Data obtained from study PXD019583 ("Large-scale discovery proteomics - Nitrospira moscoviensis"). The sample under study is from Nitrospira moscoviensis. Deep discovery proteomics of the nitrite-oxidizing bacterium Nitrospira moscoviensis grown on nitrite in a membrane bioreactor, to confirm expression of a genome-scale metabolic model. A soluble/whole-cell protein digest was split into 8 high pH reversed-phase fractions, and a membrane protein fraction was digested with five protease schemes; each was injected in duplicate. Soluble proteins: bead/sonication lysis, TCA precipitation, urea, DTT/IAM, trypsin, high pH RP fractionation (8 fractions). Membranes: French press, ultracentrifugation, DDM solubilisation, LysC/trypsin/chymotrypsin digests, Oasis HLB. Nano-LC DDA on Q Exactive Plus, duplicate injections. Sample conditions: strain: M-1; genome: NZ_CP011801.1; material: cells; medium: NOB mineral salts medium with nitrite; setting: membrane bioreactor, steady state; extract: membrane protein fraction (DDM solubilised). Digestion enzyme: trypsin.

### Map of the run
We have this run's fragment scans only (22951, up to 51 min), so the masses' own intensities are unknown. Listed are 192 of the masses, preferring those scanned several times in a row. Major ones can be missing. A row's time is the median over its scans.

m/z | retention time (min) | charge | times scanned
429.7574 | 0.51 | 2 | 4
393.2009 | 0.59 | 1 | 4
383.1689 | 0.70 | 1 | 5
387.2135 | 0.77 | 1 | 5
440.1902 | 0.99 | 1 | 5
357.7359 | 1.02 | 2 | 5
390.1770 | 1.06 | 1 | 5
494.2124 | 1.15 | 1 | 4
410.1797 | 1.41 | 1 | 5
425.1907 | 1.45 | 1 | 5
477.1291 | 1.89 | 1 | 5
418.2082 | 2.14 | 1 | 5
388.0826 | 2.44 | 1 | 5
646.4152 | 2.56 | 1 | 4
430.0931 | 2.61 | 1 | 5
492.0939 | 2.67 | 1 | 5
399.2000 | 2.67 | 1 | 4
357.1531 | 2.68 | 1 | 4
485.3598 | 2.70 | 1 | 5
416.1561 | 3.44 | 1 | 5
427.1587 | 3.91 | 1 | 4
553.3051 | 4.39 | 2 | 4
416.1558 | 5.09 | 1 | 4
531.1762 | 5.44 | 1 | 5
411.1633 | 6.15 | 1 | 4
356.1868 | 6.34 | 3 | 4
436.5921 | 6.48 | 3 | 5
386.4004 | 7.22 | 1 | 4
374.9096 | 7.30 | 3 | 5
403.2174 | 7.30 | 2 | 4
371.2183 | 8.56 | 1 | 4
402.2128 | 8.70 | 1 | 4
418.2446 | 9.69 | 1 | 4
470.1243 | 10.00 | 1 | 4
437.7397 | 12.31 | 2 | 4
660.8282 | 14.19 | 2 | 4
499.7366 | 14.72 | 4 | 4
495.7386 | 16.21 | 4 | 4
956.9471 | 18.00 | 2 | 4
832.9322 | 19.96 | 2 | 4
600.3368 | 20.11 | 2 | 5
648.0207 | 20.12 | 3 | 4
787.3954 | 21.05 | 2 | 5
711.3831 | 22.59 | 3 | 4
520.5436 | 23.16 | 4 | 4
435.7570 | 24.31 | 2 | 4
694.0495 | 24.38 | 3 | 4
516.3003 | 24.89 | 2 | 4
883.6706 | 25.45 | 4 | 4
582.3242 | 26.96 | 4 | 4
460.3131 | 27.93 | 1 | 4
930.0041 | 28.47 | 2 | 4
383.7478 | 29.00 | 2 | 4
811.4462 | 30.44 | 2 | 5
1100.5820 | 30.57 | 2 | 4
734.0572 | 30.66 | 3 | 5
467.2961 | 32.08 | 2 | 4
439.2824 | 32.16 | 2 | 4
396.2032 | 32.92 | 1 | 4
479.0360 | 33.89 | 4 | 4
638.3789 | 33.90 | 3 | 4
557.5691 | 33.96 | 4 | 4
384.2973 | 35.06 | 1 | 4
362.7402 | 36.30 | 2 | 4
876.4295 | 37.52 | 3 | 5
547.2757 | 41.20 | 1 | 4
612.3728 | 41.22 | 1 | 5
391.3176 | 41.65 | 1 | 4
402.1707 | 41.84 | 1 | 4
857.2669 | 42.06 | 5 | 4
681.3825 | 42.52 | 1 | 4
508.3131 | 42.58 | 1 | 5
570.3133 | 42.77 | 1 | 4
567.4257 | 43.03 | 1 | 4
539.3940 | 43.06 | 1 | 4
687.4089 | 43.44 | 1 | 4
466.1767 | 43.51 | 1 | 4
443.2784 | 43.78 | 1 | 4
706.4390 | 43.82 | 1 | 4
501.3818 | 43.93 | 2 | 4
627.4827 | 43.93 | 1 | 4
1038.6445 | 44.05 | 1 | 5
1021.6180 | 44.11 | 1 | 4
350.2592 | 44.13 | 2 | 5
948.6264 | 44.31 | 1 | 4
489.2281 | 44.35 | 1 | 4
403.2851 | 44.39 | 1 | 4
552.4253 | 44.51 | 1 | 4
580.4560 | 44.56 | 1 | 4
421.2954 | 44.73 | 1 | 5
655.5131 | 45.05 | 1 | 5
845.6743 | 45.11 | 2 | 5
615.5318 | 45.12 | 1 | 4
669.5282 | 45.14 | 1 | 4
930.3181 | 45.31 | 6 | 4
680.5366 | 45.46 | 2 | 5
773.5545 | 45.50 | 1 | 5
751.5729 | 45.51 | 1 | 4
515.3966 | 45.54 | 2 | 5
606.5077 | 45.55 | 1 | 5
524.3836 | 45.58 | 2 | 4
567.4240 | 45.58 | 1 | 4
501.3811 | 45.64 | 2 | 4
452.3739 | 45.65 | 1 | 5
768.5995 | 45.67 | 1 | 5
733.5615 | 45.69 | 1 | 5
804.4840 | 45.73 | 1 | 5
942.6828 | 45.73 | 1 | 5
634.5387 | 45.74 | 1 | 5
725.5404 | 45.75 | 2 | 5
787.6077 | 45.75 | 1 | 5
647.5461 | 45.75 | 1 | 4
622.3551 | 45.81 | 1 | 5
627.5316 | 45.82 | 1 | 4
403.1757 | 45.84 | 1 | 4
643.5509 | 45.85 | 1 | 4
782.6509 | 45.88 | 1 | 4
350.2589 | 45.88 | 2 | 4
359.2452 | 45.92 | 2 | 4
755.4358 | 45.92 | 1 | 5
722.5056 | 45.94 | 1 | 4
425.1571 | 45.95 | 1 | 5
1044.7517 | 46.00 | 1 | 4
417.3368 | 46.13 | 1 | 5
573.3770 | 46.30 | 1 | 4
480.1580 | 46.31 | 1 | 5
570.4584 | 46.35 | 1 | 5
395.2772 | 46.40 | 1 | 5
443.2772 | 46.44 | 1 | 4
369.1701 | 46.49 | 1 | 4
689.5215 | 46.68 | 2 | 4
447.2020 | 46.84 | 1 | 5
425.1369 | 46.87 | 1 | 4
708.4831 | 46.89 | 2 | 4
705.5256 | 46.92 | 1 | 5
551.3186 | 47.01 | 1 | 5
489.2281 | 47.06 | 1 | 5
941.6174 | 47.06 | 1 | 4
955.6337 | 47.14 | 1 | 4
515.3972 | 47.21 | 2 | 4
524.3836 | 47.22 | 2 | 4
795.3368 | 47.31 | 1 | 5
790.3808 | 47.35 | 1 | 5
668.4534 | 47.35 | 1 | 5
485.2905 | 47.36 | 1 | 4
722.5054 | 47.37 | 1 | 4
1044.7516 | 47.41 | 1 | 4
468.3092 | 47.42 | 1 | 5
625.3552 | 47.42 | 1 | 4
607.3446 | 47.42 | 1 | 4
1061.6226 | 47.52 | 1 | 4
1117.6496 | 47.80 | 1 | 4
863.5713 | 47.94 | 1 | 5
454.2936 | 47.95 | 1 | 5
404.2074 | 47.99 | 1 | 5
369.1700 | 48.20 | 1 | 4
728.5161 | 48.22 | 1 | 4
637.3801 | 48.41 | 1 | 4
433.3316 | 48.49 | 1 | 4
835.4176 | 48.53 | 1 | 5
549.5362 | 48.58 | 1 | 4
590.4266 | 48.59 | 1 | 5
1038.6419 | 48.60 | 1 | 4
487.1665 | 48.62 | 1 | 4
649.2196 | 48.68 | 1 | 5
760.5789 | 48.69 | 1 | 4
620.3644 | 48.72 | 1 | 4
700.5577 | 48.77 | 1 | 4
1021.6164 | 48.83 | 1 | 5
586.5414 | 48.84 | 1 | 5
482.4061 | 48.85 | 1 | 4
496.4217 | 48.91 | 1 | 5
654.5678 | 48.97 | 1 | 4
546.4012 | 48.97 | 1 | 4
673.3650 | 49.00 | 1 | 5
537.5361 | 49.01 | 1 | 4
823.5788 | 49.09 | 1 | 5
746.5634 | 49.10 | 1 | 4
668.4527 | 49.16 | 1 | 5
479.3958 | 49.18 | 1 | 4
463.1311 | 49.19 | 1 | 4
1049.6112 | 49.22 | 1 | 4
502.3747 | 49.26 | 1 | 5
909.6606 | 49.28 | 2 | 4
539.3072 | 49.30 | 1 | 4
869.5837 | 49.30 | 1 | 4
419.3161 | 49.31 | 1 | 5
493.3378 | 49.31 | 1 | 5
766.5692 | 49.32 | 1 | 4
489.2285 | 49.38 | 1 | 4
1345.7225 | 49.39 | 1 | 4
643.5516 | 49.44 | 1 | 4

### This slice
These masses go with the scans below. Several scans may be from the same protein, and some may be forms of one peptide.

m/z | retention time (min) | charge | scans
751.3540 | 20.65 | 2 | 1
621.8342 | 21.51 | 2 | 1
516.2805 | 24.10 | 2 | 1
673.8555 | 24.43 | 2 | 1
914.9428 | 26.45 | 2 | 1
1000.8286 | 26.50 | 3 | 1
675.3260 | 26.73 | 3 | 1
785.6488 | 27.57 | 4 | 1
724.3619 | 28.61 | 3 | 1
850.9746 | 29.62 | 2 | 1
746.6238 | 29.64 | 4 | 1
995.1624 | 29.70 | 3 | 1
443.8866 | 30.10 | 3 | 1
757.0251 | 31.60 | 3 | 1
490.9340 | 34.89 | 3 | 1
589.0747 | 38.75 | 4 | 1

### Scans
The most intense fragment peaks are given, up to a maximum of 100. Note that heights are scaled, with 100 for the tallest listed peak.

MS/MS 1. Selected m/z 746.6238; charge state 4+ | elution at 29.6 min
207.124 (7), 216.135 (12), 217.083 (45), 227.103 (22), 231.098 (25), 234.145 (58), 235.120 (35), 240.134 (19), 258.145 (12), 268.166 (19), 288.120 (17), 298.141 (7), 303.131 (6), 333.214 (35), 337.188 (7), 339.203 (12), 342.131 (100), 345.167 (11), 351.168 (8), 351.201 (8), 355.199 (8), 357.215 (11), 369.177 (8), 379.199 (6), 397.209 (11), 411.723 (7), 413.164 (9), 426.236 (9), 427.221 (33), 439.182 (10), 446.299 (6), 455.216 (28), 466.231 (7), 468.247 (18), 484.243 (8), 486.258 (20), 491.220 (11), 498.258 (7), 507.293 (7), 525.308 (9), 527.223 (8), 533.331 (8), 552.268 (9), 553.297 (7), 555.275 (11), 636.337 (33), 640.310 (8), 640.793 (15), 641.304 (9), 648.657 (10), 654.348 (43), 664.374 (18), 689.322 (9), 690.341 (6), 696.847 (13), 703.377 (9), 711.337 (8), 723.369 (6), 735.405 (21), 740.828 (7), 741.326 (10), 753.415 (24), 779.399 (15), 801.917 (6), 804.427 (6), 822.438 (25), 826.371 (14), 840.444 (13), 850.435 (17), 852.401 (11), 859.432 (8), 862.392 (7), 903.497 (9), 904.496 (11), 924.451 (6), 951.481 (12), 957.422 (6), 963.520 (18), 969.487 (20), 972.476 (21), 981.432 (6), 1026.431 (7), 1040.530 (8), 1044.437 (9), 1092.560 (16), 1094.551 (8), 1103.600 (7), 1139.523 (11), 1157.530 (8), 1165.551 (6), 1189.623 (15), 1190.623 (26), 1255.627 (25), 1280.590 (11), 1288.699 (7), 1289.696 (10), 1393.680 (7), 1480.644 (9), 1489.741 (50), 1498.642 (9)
Interpretation: EKVEPAVSEAPEDIPHYELADMSIVSK, probability 0.99
From: Putative TonB-dependent receptor (NITMOv2_0554, A0A0K2G7T3)
Ion assignments: 342.131 = internal PED; 234.145 = y2; 1489.741 = y13; 217.083 = internal SE; 654.348 = b6; 333.214 = y3; 235.120 = b4-17^2+; 636.337 = b6-18; 455.216 = internal PEDI; 1255.627 = y11; 822.438 = b8-18; 753.415 = b7; 227.103 = internal EP; 735.405 = b7-18; 972.476 = y17^2+; 486.258 = b4; 969.487 = b9; 240.134 = b2-18; 268.166 = internal PAV; 468.247 = b4-18; 664.374 = y6; 963.520 = y9; 850.435 = y8; 288.120 = internal SEA; 1092.560 = y10; 779.399 = y7; 696.847 = y12^2+; 840.444 = b8; 216.135 = y2-18; 951.481 = b9-18; 339.203 = b3-18; 258.145 = b2; 555.275 = internal PAVSEA; 357.215 = b3; 397.209 = internal VEPA; 648.657 = y17^3+; 689.322 = internal PEDIPH; 552.268 = internal PEDIP; 355.199 = internal PAVS; 640.310 = internal PHYEL; 533.331 = y5; 859.432 = y15^2+; 1040.530 = b10; 484.243 = internal PAVSE; 527.223 = internal PHYE; 411.723 = b8-18^2+; 298.141 = internal EPA; 801.917 = y14^2+; 446.299 = y4

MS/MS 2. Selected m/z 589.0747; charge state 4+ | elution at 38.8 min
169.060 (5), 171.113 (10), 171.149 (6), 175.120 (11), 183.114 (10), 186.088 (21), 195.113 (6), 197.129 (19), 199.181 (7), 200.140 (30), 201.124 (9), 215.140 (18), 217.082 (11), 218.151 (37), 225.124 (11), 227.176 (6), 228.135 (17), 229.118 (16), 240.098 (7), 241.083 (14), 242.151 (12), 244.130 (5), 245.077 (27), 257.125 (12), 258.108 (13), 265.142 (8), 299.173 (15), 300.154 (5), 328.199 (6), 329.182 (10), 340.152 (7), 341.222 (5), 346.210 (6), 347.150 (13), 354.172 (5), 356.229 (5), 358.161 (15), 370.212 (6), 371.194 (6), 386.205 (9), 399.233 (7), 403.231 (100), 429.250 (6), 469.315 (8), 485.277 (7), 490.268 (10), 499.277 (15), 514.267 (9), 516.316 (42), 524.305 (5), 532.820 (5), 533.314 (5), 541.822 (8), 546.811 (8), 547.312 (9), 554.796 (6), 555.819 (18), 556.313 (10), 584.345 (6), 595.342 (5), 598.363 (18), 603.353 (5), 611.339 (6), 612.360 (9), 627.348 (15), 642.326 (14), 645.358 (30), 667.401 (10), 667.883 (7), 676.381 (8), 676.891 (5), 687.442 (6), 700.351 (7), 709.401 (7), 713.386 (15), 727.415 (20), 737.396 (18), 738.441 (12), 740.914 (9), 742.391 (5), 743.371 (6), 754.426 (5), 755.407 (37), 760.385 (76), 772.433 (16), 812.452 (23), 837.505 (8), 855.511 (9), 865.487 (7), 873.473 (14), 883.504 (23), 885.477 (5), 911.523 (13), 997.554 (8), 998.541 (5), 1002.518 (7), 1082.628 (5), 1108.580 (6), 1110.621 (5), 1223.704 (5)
Interpretation: ELRDQLKNILQELDEIGQAK, probability 0.99
From: Putative TonB-dependent receptor (NITMOv2_0554, A0A0K2G7T3)
Ion assignments: 403.231 = y4; 760.385 = y7; 516.316 = y5; 218.151 = y2; 755.407 = b6; 645.358 = y6; 200.140 = y2-18; 245.077 = internal DE; 883.504 = b7; 186.088 = internal GQ; 727.415 = a6; 555.819 = b9^2+; 737.396 = b6-18; 215.140 = a2; 228.135 = internal NI; 229.118 = internal LD; 627.348 = y6-18; 358.161 = internal ELD; 499.277 = b8^2+; 299.173 = internal IGQ; 873.473 = y8; 642.326 = b5; 258.108 = internal QE; 242.151 = internal QL; 257.125 = internal GQA; 225.124 = b2-18; 217.082 = internal DE-28; 329.182 = y3-17; 171.113 = internal IG; 490.268 = b8-18^2+; 547.312 = b9-17^2+; 855.511 = a7; 514.267 = b4; 386.205 = y4-17; 612.360 = b10^2+; 201.124 = y2-17; 740.914 = b12^2+; 546.811 = b9-18^2+; 997.554 = b8; 469.315 = internal LKNI; 240.098 = internal QE-18; 399.233 = b3; 485.277 = internal DQLK; 667.883 = b11-17^2+; 1002.518 = y9; 199.181 = internal IL-28; 865.487 = b7-18; 340.152 = internal ELD-18; 328.199 = y3-18; 346.210 = y3; 227.176 = internal IL; 371.194 = internal LQE; 370.212 = internal IGQA; 1082.628 = a9; 1110.621 = b9; 300.154 = internal EIG; 341.222 = internal NIL; 1223.704 = b10; 356.229 = internal LKN; 603.353 = b10-18^2+

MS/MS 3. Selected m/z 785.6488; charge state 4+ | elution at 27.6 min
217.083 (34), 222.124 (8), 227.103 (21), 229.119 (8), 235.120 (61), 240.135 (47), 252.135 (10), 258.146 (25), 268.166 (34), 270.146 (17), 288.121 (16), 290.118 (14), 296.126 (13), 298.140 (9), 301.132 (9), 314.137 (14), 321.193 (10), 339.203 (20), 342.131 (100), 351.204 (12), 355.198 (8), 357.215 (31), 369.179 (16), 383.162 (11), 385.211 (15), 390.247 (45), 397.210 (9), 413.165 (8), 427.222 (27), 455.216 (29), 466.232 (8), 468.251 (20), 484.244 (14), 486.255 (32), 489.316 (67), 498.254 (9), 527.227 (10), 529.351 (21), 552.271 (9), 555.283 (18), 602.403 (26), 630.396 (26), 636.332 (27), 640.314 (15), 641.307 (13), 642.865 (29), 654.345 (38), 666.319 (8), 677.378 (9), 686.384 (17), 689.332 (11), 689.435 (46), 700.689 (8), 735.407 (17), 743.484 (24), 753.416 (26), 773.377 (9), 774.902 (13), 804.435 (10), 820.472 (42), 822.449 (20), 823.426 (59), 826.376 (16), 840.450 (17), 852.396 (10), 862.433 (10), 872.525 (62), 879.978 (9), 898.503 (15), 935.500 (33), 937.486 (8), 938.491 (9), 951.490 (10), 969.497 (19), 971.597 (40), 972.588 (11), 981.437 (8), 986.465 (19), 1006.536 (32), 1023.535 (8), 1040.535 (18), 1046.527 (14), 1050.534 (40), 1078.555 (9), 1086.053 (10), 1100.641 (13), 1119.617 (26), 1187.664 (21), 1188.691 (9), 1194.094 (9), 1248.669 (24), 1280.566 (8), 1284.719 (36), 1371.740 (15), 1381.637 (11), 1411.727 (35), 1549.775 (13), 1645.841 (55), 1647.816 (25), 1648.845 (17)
Compared with scan 1, the neutral mass is about 156.10 Da heavier. Recurring here: that scan's b2, b3, b4, b6, b7, b8, b9 and b10. Shifted by that mass: that scan's y2 to 390.247 (y3 here), y3 to 489.316 (y4 here), y4 to 602.403 (y5 here), y5 to 689.435 (y6 here), y6 to 820.472 (y7 here).
Interpretation: EKVEPAVSEAPEDIPHYELADMSIVSKR, probability 0.99
From: Putative TonB-dependent receptor (NITMOv2_0554, A0A0K2G7T3)
Ion assignments: 342.131 = internal PED; 489.316 = y4; 235.120 = b4-17^2+; 823.426 = y14^2+; 1645.841 = y14; 240.135 = b2-18; 689.435 = y6; 390.247 = y3; 820.472 = y7; 1050.534 = y18^2+; 654.345 = b6; 1411.727 = y12; 217.083 = internal SE; 268.166 = internal PAV; 935.500 = y8; 1006.536 = y9; 486.255 = b4; 357.215 = b3; 455.216 = internal PEDI; 636.332 = b6-18; 1119.617 = y10; 602.403 = y5; 753.416 = b7; 258.146 = b2; 1248.669 = y11; 227.103 = internal EP; 822.449 = b8-18; 468.251 = y8^2+; 339.203 = b3-18; 969.497 = b9; 1040.535 = b10; 555.283 = internal PAVSEA; 840.450 = b8; 735.407 = b7-18; 288.121 = internal SEA; 640.314 = internal PHYEL; 484.244 = internal PAVSE; 774.902 = y13^2+; 689.332 = internal PEDIPH; 1381.637 = b13; 951.490 = b9-18; 1086.053 = y19^2+; 527.227 = internal PHYE; 552.271 = internal PEDIP; 1194.094 = y21^2+; 397.210 = internal VEPA; 301.132 = internal HY; 879.978 = y15^2+; 298.140 = internal EPA; 355.198 = internal PAVS; 937.486 = y16^2+; 700.689 = y18^3+; 229.119 = internal VE

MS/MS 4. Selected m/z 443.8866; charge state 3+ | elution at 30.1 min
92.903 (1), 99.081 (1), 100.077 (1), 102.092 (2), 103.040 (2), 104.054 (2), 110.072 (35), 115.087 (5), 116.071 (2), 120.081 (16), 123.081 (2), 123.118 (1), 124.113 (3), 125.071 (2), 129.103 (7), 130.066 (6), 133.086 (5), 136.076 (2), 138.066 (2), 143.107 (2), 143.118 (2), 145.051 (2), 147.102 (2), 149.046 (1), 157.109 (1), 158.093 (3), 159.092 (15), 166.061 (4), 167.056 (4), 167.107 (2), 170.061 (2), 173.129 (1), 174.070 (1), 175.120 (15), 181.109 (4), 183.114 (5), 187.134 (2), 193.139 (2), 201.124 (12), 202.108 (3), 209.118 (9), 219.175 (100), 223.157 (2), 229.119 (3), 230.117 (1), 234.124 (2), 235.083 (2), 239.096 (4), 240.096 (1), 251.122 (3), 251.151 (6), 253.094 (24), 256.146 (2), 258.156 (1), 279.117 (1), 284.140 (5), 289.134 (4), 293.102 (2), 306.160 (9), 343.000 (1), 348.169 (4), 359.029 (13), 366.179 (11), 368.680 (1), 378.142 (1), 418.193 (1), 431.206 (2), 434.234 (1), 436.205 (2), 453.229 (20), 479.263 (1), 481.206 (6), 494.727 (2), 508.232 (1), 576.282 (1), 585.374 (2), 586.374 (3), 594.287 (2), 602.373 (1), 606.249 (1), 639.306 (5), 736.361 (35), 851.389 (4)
Interpretation: LDIHDPWFMR, probability 0.99
From: Putative TonB-dependent receptor (NITMOv2_0554, A0A0K2G7T3)
Ion assignments: 110.072 = imm. H; 736.361 = y5; 453.229 = y3; 120.081 = imm. F; 175.120 = y1; 159.092 = imm. W; 201.124 = a2; 366.179 = internal DIH; 306.160 = y2; 481.206 = internal DIHD; 639.306 = y4; 851.389 = y6; 289.134 = y2-17; 229.119 = b2; 158.093 = y1-17; 594.287 = b5; 431.206 = internal PWF; 436.205 = y3-17; 494.727 = y7^2+; 104.054 = imm. M; 368.680 = y5^2+; 576.282 = b5-18; 479.263 = b4; 157.109 = y1-18

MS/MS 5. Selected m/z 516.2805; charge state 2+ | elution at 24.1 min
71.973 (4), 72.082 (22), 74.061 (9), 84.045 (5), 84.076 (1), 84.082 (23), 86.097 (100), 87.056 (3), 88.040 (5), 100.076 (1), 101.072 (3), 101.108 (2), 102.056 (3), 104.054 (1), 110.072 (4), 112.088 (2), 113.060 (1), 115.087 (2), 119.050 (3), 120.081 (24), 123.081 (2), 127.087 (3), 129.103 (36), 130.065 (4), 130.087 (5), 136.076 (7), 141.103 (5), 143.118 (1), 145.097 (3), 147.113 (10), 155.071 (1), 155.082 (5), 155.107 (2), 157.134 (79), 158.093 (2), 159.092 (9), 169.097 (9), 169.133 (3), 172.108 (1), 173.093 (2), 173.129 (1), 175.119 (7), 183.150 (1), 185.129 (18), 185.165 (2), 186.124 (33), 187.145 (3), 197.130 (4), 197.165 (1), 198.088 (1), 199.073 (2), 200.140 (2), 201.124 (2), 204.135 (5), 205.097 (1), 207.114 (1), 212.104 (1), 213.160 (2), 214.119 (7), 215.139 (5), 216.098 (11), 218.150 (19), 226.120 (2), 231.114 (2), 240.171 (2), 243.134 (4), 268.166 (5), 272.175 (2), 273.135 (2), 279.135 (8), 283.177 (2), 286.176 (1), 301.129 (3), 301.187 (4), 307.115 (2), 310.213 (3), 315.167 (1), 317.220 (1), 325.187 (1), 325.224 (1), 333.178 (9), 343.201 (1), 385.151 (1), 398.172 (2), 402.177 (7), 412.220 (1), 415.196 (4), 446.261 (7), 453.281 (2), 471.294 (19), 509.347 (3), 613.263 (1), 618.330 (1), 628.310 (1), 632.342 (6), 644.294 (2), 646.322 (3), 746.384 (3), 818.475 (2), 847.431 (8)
Interpretation: AITNWLDAK, probability 0.99
From: Putative TonB-dependent receptor (NITMOv2_0554, A0A0K2G7T3)
Ion assignments: 86.097 = imm. L/I; 157.134 = a2; 129.103 = y1-18; 84.082 = imm. K-17; 218.150 = y2; 185.129 = b2; 216.098 = internal TN; 147.113 = y1; 159.092 = imm. W; 333.178 = y3; 74.061 = imm. T; 847.431 = y7; 402.177 = internal TNW; 446.261 = y4; 632.342 = y5; 215.139 = internal IT; 88.040 = imm. D; 268.166 = b3-18; 130.087 = y1-17; 197.130 = internal IT-18; 415.196 = internal WLD; 87.056 = imm. N; 301.129 = internal NW; 746.384 = y6; 187.145 = internal IT-28; 200.140 = y2-18; 201.124 = y2-17; 101.108 = imm. K; 273.135 = internal NW-28; 286.176 = b3; 315.167 = y3-18; 198.088 = internal TN-18

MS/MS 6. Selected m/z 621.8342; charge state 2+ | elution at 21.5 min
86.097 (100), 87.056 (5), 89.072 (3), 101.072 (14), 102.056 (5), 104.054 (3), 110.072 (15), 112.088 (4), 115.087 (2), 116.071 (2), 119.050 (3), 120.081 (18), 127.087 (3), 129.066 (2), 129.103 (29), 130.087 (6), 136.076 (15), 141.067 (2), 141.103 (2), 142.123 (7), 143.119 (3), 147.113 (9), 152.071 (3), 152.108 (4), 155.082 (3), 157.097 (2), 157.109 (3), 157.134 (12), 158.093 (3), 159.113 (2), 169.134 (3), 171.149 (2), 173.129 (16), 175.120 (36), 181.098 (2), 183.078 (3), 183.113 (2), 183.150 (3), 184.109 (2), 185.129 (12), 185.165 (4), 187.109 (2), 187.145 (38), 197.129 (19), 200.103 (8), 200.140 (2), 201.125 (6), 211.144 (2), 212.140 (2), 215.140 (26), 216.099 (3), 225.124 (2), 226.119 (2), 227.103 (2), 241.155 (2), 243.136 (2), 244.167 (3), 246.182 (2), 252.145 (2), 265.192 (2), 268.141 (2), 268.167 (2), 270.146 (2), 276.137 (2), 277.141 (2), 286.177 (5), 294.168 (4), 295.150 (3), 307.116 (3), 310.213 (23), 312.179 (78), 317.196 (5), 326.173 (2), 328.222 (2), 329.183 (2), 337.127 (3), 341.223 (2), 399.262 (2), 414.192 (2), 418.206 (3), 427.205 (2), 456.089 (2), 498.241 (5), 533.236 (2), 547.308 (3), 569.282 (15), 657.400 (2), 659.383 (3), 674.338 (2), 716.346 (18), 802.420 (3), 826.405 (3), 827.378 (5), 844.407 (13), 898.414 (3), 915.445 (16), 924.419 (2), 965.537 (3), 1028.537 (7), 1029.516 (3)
Interpretation: LTLAQFAADHR, probability 0.99
From: Putative TonB-dependent receptor (NITMOv2_0554, A0A0K2G7T3)
Ion assignments: 86.097 = imm. L/I; 312.179 = y2; 187.145 = a2; 175.120 = y1; 215.140 = b2; 310.213 = b3-18; 197.129 = b2-18; 716.346 = y6; 120.081 = imm. F; 915.445 = y8; 569.282 = y5; 110.072 = imm. H; 101.072 = imm. Q; 844.407 = y7; 185.129 = internal LA; 157.134 = internal LA-28; 200.103 = internal AQ; 1028.537 = y9; 827.378 = y7-17; 286.177 = internal TLA; 498.241 = y4; 112.088 = imm. R-17; 294.168 = y2-18; 158.093 = y1-17; 157.109 = y1-18; 898.414 = y8-17; 295.150 = y2-17; 418.206 = internal AQFA; 826.405 = y7-18; 414.192 = y7-17^2+; 427.205 = y3; 268.167 = internal TLA-18; 399.262 = b4; 276.137 = y5-18^2+; 328.222 = b3

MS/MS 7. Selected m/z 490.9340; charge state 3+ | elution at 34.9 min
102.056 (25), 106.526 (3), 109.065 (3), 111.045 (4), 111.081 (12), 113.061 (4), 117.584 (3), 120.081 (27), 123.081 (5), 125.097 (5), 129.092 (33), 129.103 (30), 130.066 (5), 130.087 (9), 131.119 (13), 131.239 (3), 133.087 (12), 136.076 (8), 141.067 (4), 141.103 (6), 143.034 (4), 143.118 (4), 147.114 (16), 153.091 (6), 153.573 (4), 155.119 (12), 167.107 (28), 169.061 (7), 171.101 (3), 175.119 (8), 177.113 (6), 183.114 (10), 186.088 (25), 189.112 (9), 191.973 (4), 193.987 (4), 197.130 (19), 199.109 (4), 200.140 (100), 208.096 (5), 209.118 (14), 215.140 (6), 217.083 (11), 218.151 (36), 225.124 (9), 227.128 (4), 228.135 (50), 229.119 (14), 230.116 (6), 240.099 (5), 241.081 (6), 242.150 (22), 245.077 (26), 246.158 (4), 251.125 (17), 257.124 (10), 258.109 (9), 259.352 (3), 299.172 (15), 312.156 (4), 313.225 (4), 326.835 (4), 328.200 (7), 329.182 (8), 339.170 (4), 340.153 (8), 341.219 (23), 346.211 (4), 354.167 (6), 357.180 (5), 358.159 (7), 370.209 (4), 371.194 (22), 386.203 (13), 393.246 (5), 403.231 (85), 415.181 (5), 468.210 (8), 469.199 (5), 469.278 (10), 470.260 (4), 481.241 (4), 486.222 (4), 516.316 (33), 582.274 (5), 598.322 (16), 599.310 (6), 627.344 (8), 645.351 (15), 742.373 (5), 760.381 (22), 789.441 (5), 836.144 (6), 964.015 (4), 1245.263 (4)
Relative to scan 2, the neutral mass is about 882.49 Da lighter. The peaks in common include scan 2's y2, y3, y4, y5 and y7. Moved by the same mass: that scan's b9 to 228.135 (b2 here), b10 to 341.219 (b3 here).
Interpretation: NILQELDEIGQAK, probability 0.99
From: Putative TonB-dependent receptor (NITMOv2_0554, A0A0K2G7T3)
Ion assignments: 200.140 = a2; 403.231 = y4; 228.135 = b2; 218.151 = y2; 516.316 = y5; 129.103 = y1-18; 245.077 = internal DE; 186.088 = internal GQ; 102.056 = imm. E; 341.219 = b3; 242.150 = internal LQ; 371.194 = internal LQE; 760.381 = y7; 147.114 = y1; 598.322 = b5; 299.172 = internal IGQ; 229.119 = internal LD; 386.203 = y4-17; 217.083 = internal DE-28; 257.124 = internal GQA; 469.278 = b4; 130.087 = y1-17; 258.109 = internal QE; 329.182 = y3-17; 627.344 = y6-18; 340.153 = internal ELD-18; 328.200 = y3-18; 358.159 = internal ELD; 230.116 = internal QE-28; 415.181 = internal DEIG; 240.099 = internal QE-18; 742.373 = y7-18; 370.209 = internal IGQA; 486.222 = internal QELD; 346.211 = y3; 313.225 = a3

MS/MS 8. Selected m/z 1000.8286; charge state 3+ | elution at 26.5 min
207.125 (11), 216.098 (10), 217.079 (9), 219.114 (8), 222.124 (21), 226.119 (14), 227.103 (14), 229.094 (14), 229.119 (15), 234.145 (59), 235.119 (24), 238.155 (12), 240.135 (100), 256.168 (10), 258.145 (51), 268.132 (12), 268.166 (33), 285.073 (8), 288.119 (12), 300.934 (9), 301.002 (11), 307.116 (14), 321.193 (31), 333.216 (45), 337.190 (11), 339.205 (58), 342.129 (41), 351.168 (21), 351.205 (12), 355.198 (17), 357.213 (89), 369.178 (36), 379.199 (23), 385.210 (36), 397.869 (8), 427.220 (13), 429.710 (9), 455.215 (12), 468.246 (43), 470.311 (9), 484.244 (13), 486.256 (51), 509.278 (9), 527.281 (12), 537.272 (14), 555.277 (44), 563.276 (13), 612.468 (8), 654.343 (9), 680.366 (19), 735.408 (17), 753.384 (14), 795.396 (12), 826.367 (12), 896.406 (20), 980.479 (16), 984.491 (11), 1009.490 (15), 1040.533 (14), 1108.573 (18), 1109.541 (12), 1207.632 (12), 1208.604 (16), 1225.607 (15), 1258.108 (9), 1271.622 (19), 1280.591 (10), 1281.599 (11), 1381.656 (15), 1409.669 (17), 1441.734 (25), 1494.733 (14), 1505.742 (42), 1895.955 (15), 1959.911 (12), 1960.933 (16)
Interpretation: EKVEPAVSEAPEDIPHYELADM[Oxidation]SIVSK as its M+1 isotope, probability 0.99
From: Putative TonB-dependent receptor (NITMOv2_0554, A0A0K2G7T3)
Ion assignments: 240.135 = b2-18; 357.213 = b3; 234.145 = y2; 339.205 = b3-18; 486.256 = b4; 258.145 = b2; 333.216 = y3; 555.277 = internal PAVSEA; 468.246 = b4-18; 1505.742 = y13; 342.129 = internal PED; 268.166 = internal PAV; 1441.734 = y13-64; 235.119 = b4-17^2+; 680.366 = y6; 1271.622 = y11; 1108.573 = y10; 355.198 = internal PAVS; 735.408 = b7-18; 980.479 = y17^2+; 1895.955 = y17-64; 229.119 = internal VE; 1381.656 = b13; 1494.733 = b14; 753.384 = y13^2+; 1040.533 = b10; 227.103 = internal EP; 484.244 = internal PAVSE; 1959.911 = y17; 1207.632 = y11-64; 795.396 = y7; 455.215 = internal PEDI; 288.119 = internal SEA; 654.343 = b6

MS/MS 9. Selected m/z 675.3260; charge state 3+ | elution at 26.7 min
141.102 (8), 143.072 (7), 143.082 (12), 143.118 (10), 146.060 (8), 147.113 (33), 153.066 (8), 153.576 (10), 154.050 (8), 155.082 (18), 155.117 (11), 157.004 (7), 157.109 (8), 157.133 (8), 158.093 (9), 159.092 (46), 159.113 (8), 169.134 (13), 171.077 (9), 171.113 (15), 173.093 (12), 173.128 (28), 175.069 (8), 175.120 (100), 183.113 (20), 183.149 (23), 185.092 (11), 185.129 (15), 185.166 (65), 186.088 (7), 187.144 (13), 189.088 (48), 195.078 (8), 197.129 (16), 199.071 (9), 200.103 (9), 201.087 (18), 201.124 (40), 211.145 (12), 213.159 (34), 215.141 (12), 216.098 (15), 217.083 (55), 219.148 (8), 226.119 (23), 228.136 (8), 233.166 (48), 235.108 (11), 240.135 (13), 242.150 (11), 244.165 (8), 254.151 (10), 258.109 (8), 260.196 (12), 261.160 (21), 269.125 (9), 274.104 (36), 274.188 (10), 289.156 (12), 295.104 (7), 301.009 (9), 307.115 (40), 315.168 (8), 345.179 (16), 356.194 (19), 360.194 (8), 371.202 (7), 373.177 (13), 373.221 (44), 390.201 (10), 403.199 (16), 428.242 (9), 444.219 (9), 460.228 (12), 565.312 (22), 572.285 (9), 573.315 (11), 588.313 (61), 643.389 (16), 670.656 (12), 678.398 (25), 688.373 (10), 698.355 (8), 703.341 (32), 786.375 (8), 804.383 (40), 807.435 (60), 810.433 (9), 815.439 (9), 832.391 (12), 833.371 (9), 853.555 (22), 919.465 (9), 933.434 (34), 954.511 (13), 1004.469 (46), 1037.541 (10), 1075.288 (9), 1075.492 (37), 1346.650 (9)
Interpretation: SEGVSFAATVAAETDSQPTR, probability 0.99
From: Putative TonB-dependent receptor (NITMOv2_0554, A0A0K2G7T3)
Ion assignments: 175.120 = y1; 588.313 = y5; 217.083 = b2; 189.088 = a2; 1004.469 = y9; 373.221 = y3; 804.383 = y7; 274.104 = b3; 933.434 = y8; 703.341 = y6; 356.194 = y3-17; 345.179 = a4; 373.177 = b4; 832.391 = b9-18; 242.150 = internal VAA; 158.093 = y1-17; 1346.650 = y13; 199.071 = b2-18; 157.109 = y1-18; 786.375 = y7-18

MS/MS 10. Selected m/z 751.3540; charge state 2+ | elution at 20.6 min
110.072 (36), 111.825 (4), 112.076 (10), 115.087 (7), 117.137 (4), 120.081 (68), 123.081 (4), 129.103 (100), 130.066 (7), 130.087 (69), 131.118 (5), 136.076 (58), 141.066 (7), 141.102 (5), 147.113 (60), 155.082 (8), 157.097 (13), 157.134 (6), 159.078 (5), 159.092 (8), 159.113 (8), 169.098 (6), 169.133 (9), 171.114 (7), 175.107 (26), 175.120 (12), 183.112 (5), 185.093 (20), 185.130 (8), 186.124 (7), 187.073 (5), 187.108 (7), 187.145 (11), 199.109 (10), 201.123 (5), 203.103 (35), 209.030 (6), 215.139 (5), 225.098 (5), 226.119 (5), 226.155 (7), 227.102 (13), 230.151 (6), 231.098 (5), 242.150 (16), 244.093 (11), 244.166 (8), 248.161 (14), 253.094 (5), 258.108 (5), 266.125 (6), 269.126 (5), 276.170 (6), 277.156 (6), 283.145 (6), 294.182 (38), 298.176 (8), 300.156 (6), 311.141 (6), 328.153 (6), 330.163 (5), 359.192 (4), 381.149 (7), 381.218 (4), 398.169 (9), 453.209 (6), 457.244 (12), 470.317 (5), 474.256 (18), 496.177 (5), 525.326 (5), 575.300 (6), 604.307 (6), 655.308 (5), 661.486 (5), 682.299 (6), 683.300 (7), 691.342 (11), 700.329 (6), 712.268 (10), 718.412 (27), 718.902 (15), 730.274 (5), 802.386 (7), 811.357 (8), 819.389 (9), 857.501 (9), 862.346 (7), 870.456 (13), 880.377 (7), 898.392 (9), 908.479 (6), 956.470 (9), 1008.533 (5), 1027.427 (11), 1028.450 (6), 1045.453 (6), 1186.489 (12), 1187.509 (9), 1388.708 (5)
Interpretation: TTIDDHQSFYFK, probability 0.99
From: Putative TonB-dependent receptor (NITMOv2_0554, A0A0K2G7T3)
Ion assignments: 129.103 = y1-18; 130.087 = y1-17; 120.081 = imm. F; 147.113 = y1; 136.076 = imm. Y; 294.182 = y2; 110.072 = imm. H; 203.103 = b2; 175.107 = a2; 185.093 = b2-18; 457.244 = y3; 691.342 = y5; 187.145 = internal TI-28; 898.392 = b8; 819.389 = y6; 956.470 = y7; 398.169 = internal SFY; 298.176 = b3-18; 811.357 = b7; 802.386 = y6-17; 880.377 = b8-18; 683.300 = b6; 381.149 = internal DHQ; 1045.453 = b9; 276.170 = y2-18; 283.145 = internal FY-28; 266.125 = internal HQ; 277.156 = y2-17; 311.141 = internal FY; 1028.450 = b9-17; 604.307 = y4; 655.308 = a6; 496.177 = internal DDHQ; 225.098 = internal DH-28; 215.139 = internal TI; 253.094 = internal DH; 330.163 = internal TID

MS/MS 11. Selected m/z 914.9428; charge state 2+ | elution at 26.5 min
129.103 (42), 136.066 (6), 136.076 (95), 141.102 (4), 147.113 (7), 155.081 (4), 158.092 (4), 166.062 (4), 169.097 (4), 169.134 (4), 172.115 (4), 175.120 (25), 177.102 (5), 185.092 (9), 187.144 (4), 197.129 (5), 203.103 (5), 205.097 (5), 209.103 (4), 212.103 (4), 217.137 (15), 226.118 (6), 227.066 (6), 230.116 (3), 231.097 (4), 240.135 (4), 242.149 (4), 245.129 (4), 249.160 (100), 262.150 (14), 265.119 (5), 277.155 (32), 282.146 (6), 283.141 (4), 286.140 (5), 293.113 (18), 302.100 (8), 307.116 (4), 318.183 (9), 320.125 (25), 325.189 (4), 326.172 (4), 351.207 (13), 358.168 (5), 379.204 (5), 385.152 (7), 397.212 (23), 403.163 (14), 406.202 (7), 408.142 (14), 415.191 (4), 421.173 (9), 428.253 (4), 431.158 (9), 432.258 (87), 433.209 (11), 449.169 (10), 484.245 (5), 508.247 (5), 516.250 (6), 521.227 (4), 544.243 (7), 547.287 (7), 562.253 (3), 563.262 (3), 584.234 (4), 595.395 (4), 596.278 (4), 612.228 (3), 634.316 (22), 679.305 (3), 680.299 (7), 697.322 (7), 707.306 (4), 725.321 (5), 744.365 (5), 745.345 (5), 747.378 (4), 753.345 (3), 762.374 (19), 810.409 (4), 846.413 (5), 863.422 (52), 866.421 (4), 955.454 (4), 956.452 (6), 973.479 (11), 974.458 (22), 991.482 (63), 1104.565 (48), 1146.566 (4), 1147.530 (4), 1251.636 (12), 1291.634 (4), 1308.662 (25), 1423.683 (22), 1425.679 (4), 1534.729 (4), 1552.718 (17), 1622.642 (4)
Interpretation: LYEDGFIQTQSDGLSR, probability 0.99
From: Putative TonB-dependent receptor (NITMOv2_0554, A0A0K2G7T3)
Ion assignments: 249.160 = a2; 136.076 = imm. Y; 432.258 = y4; 991.482 = y9; 863.422 = y8; 1104.565 = y10; 277.155 = b2; 1308.662 = y12; 320.125 = internal DGF; 175.120 = y1; 974.458 = y9-17; 634.316 = y6; 1423.683 = y13; 762.374 = y7; 293.113 = internal YE; 1552.718 = y14; 408.142 = internal YED; 262.150 = y2; 1251.636 = y11; 973.479 = y9-18; 433.209 = internal DGFI; 449.169 = internal EDGF; 318.183 = internal GFI; 302.100 = internal EDG; 697.322 = a6; 547.287 = y5; 406.202 = b3; 265.119 = internal YE-28; 745.345 = y7-17; 177.102 = internal GF-28; 205.097 = internal GF; 744.365 = y7-18; 725.321 = b6; 286.140 = internal DGL; 212.103 = internal QT-18; 1534.729 = y14-18; 521.227 = b4; 245.129 = y2-17; 707.306 = b6-18; 1291.634 = y12-17; 242.149 = internal IQ; 158.092 = y1-17; 230.116 = internal QT

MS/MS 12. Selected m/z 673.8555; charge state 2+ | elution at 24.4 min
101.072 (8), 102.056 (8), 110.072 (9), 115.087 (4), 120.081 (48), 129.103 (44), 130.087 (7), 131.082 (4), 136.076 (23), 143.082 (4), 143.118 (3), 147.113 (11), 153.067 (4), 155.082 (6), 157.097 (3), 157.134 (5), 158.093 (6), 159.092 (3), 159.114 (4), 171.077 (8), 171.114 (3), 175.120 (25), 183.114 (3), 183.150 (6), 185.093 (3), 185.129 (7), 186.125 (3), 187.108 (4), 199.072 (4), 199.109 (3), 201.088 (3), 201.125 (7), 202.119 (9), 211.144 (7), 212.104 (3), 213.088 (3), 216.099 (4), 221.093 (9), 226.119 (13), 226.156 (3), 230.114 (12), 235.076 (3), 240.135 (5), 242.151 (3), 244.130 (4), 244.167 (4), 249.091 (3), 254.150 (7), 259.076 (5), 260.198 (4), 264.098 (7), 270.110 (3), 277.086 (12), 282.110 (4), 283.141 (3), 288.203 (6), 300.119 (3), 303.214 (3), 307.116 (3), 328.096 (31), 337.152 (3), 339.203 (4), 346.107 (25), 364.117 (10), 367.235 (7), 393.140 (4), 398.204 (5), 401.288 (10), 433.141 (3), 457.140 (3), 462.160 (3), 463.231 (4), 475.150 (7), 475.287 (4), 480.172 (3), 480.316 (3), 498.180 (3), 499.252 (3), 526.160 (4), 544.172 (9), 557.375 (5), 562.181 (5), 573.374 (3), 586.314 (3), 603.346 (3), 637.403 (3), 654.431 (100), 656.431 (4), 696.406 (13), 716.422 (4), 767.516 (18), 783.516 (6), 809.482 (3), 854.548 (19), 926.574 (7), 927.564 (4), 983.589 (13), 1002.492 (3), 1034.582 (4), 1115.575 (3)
Interpretation: ESM[Oxidation]ESLPGVILR, probability 0.99
From: Putative TonB-dependent receptor (NITMOv2_0554, A0A0K2G7T3)
Ion assignments: 654.431 = y6; 346.107 = b3-18; 175.120 = y1; 854.548 = y8; 767.516 = y7; 983.589 = y9; 364.117 = b3; 401.288 = y3; 102.056 = a1; 475.150 = b4-18; 254.150 = internal PGV; 367.235 = internal LPGV; 288.203 = y2; 158.093 = y1-17; 562.181 = b5-18; 557.375 = y5; 199.072 = b2-18; 300.119 = b3-64; 637.403 = y6-17; 480.316 = internal PGVIL

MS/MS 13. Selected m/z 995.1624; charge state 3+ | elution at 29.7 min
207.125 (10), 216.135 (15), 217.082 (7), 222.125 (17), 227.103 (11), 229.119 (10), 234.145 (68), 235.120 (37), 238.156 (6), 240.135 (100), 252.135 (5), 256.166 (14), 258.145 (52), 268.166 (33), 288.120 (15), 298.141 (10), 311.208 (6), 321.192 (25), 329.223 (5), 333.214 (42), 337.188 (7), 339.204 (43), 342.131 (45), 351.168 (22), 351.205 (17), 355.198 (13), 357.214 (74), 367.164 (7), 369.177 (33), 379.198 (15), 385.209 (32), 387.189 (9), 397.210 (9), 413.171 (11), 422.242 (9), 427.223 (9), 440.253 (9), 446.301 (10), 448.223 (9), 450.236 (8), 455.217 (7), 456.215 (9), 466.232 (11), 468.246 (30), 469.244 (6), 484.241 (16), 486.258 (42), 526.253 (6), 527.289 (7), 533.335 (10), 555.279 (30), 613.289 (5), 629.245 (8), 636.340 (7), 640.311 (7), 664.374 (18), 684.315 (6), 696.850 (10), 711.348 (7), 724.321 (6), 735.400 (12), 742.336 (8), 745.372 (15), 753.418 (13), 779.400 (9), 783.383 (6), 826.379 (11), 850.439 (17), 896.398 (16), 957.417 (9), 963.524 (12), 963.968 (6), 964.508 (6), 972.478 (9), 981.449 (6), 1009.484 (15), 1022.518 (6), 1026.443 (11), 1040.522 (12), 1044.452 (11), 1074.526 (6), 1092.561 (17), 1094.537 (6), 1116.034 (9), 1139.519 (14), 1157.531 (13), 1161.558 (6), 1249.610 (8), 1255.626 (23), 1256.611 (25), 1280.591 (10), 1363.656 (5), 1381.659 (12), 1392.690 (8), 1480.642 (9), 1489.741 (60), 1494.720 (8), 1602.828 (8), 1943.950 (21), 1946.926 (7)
Same neutral mass as scan 1, at another charge and at about the same time. Shared peaks include that scan's y7, y8, y9, y10, y11, y12^2+, y13 and y17^2+.
Interpretation: EKVEPAVSEAPEDIPHYELADMSIVSK, probability 0.99
From: Putative TonB-dependent receptor (NITMOv2_0554, A0A0K2G7T3)
Ion assignments: 240.135 = b2-18; 357.214 = b3; 234.145 = y2; 1489.741 = y13; 258.145 = b2; 342.131 = internal PED; 339.204 = b3-18; 333.214 = y3; 486.258 = b4; 235.120 = b4-17^2+; 268.166 = internal PAV; 468.246 = b4-18; 555.279 = internal PAVSEA; 1255.626 = y11; 1943.950 = y17; 664.374 = y6; 1092.561 = y10; 850.439 = y8; 484.241 = internal PAVSE; 216.135 = y2-18; 745.372 = y13^2+; 288.120 = internal SEA; 355.198 = internal PAVS; 753.418 = b7; 963.524 = y9; 735.400 = b7-18; 1040.522 = b10; 1381.659 = b13; 413.171 = internal APED; 227.103 = internal EP; 533.335 = y5; 298.141 = internal EPA; 696.850 = y12^2+; 446.301 = y4; 229.119 = internal VE; 1116.034 = y20^2+; 397.210 = internal VEPA; 779.400 = y7; 387.189 = internal AVSE; 972.478 = y17^2+; 1249.610 = y23^2+; 1392.690 = y12; 1602.828 = y14; 1494.720 = b14; 636.340 = b6-18; 640.311 = internal PHYEL; 455.217 = internal PEDI; 217.082 = internal SE; 711.348 = internal PHYELA; 1022.518 = b10-18; 1094.537 = b20-17^2+; 963.968 = y17-17^2+; 1363.656 = y25^2+; 329.223 = a3

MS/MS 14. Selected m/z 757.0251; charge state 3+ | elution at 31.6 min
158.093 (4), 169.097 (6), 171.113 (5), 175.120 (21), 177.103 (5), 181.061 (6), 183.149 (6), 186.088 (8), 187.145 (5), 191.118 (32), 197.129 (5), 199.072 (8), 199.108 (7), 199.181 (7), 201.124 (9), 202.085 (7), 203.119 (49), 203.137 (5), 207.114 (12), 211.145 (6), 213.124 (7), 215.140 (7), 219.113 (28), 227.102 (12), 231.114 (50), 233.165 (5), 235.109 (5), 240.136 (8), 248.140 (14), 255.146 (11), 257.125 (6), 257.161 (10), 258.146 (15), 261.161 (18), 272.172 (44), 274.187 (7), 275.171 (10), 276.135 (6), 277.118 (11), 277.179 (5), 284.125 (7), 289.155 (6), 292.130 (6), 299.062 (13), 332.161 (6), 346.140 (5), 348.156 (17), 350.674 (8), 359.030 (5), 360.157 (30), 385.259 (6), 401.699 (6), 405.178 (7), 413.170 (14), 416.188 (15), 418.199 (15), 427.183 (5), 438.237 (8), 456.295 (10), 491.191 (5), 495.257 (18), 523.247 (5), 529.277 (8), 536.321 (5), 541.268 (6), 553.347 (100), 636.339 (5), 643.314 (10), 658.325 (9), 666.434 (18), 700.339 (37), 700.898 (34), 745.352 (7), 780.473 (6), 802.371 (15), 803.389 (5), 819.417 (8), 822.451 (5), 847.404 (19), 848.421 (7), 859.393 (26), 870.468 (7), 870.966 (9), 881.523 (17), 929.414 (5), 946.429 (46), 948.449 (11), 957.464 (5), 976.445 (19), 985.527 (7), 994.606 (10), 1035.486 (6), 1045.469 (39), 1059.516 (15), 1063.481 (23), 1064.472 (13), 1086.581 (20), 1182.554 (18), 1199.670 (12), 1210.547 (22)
Interpretation: RGSDINGFESFLSGGSYGYQK, probability 0.99
From: Putative TonB-dependent receptor (NITMOv2_0554, A0A0K2G7T3)
Ion assignments: 946.429 = y9; 1045.469 = b10-18; 700.339 = b7; 859.393 = y8; 1063.481 = b10; 1210.547 = b11; 847.404 = b8; 976.445 = b9; 1182.554 = a11; 495.257 = y4; 416.188 = b4; 802.371 = y7; 1059.516 = y10; 258.146 = y2-17; 948.449 = a9; 275.171 = y2; 643.314 = b6; 257.161 = y2-18; 658.325 = y5; 529.277 = b5; 350.674 = b7^2+; 438.237 = y3; 819.417 = a8; 745.352 = y6; 1035.486 = a10; 929.414 = y9-17; 523.247 = b10-18^2+

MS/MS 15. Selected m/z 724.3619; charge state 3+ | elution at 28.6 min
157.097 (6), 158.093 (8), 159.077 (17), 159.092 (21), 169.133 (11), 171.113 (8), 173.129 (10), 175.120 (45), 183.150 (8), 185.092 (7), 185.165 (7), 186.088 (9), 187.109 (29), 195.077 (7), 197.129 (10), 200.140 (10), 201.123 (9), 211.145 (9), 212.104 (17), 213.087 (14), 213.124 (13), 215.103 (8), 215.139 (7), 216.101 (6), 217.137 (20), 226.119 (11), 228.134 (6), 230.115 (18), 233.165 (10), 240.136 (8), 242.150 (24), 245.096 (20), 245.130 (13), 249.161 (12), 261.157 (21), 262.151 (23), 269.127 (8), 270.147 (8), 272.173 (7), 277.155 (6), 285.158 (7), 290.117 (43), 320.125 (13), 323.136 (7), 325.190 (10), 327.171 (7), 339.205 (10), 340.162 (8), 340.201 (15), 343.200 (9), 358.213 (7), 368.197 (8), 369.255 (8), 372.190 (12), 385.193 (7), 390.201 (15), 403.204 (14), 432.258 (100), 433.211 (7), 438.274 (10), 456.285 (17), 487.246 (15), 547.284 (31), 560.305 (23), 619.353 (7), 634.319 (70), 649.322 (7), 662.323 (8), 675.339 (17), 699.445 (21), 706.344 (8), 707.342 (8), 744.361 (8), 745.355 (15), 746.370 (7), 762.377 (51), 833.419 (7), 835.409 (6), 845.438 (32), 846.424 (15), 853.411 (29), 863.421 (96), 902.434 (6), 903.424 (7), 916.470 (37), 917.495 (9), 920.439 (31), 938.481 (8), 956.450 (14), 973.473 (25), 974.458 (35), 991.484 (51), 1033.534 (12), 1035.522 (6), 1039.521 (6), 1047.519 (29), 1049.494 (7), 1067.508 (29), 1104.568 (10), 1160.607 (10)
Relative to scan 11, the neutral mass is about 342.19 Da heavier. Shared peaks include scan 11's y1, y2, y4, y5, y6, y7, y9 and y10. Moved by the same mass: scan 11's b2 to 619.353 (b5 here), b4 to 863.421 (b7 here), b6 to 1067.508 (b9 here).
Interpretation: DVKLYEDGFIQTQSDGLSR, probability 0.99
From: Putative TonB-dependent receptor (NITMOv2_0554, A0A0K2G7T3)
Ion assignments: 432.258 = y4; 863.421 = b7; 634.319 = y6; 991.484 = y9; 762.377 = y7; 175.120 = y1; 974.458 = y9-17; 547.284 = y5; 920.439 = b8; 187.109 = a2; 1067.508 = b9; 973.473 = y9-18; 242.150 = internal IQ; 262.151 = y2; 230.115 = internal QT; 456.285 = b4; 212.104 = internal QT-18; 487.246 = y9-18^2+; 745.355 = y7-17; 320.125 = internal DGF; 249.161 = internal LY-28; 173.129 = internal LS-28; 438.274 = b4-18; 1104.568 = y10; 325.190 = b3-18; 201.123 = internal LS; 343.200 = b3; 171.113 = internal GL; 158.093 = y1-17; 744.361 = y7-18; 215.103 = b2; 358.213 = y3-17; 619.353 = b5; 1049.494 = b9-18; 433.211 = internal DGFI; 277.155 = internal LY; 902.434 = b8-18

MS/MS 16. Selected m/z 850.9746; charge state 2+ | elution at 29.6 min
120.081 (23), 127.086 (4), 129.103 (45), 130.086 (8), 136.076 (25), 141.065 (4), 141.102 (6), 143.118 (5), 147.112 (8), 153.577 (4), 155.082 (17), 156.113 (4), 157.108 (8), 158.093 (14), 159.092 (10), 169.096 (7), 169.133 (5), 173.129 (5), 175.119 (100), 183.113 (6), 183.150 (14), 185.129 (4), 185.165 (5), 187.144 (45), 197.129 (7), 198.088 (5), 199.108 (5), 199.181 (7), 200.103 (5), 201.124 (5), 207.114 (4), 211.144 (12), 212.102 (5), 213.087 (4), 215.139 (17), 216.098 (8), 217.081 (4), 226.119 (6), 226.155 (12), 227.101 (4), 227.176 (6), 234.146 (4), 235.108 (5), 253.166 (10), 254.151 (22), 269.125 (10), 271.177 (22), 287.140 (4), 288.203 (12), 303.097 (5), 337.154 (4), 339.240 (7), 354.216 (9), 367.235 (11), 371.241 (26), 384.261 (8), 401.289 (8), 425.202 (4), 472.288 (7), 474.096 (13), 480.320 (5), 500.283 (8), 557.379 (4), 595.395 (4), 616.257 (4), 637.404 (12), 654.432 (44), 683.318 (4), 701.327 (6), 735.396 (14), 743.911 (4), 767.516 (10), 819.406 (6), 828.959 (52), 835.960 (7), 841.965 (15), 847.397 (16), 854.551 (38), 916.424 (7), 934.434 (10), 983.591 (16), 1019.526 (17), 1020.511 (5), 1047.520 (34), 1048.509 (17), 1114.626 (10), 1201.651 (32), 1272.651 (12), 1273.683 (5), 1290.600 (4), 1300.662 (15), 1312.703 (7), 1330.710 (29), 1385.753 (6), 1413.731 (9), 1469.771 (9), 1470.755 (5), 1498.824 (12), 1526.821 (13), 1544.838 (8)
Against scan 12, this peptide measures about 354.24 Da heavier. The peaks in common include scan 12's y1, y2, y3, y5, y6, y7, y8 and y9.
Interpretation: TLRESMESLPGVILR, probability 0.99
From: Putative TonB-dependent receptor (NITMOv2_0554, A0A0K2G7T3)
Ion assignments: 175.119 = y1; 187.144 = a2; 654.432 = y6; 854.551 = y8; 1047.520 = b9; 1201.651 = y11; 1330.710 = y12; 371.241 = b3; 254.151 = internal PGV; 271.177 = y2-17; 1019.526 = a9; 215.139 = b2; 155.082 = internal PG; 983.591 = y9; 847.397 = b7; 841.965 = p-18^2+; 1300.662 = b12; 158.093 = y1-17; 735.396 = y13-17^2+; 183.150 = internal LP-28; 1526.821 = b14; 1498.824 = a14; 211.144 = internal LP; 288.203 = y2; 637.404 = y6-17; 367.235 = internal LPGV; 934.434 = b8; 1114.626 = y10; 767.516 = y7; 1413.731 = b13; 1469.771 = y13-17; 354.216 = b3-17; 157.108 = y1-18; 384.261 = y7^2+; 401.289 = y3; 500.283 = b4; 1312.703 = y12-18; 916.424 = b8-18; 472.288 = a4; 197.129 = b2-18; 199.181 = internal IL-28; 227.176 = internal IL; 819.406 = a7; 701.327 = b6-17; 1385.753 = a13; 183.113 = internal SL-18; 201.124 = internal SL; 173.129 = internal SL-28; 480.320 = internal PGVIL; 557.379 = y5; 743.911 = y13^2+; 127.086 = internal PG-28; 217.081 = internal ES

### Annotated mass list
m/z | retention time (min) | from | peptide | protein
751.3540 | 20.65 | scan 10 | TTIDDHQSFYFK | Putative TonB-dependent receptor (A0A0K2G7T3)
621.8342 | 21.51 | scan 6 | LTLAQFAADHR | Putative TonB-dependent receptor (A0A0K2G7T3)
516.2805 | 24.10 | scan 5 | AITNWLDAK | Putative TonB-dependent receptor (A0A0K2G7T3)
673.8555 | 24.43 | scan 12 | ESM[Oxidation]ESLPGVILR | Putative TonB-dependent receptor (A0A0K2G7T3)
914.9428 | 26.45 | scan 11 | LYEDGFIQTQSDGLSR | Putative TonB-dependent receptor (A0A0K2G7T3)
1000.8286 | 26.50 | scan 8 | EKVEPAVSEAPEDIPHYELADM[Oxidation]SIVSK as its M+1 isotope | Putative TonB-dependent receptor (A0A0K2G7T3)
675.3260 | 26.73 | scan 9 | SEGVSFAATVAAETDSQPTR | Putative TonB-dependent receptor (A0A0K2G7T3)
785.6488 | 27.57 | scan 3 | EKVEPAVSEAPEDIPHYELADMSIVSKR | Putative TonB-dependent receptor (A0A0K2G7T3)
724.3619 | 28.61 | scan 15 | DVKLYEDGFIQTQSDGLSR | Putative TonB-dependent receptor (A0A0K2G7T3)
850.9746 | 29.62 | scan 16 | TLRESMESLPGVILR | Putative TonB-dependent receptor (A0A0K2G7T3)
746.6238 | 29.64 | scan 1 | EKVEPAVSEAPEDIPHYELADMSIVSK | Putative TonB-dependent receptor (A0A0K2G7T3)
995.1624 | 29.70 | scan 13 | EKVEPAVSEAPEDIPHYELADMSIVSK | Putative TonB-dependent receptor (A0A0K2G7T3)
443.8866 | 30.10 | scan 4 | LDIHDPWFMR | Putative TonB-dependent receptor (A0A0K2G7T3)
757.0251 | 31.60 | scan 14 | RGSDINGFESFLSGGSYGYQK | Putative TonB-dependent receptor (A0A0K2G7T3)
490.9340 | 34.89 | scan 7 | NILQELDEIGQAK | Putative TonB-dependent receptor (A0A0K2G7T3)
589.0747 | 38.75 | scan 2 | ELRDQLKNILQELDEIGQAK | Putative TonB-dependent receptor (A0A0K2G7T3)

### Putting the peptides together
- Scans 1, 2, 3, 4, 5, 6, 7, 8, 9, 10, 11, 12, 13, 14, 15 and 16: 14 peptides of Putative TonB-dependent receptor (NITMOv2_0554, A0A0K2G7T3). These scans cover residues 69-88, 103-130, 135-169, 194-222, 250-270, 313-333 and 338-348 of its 796 residues.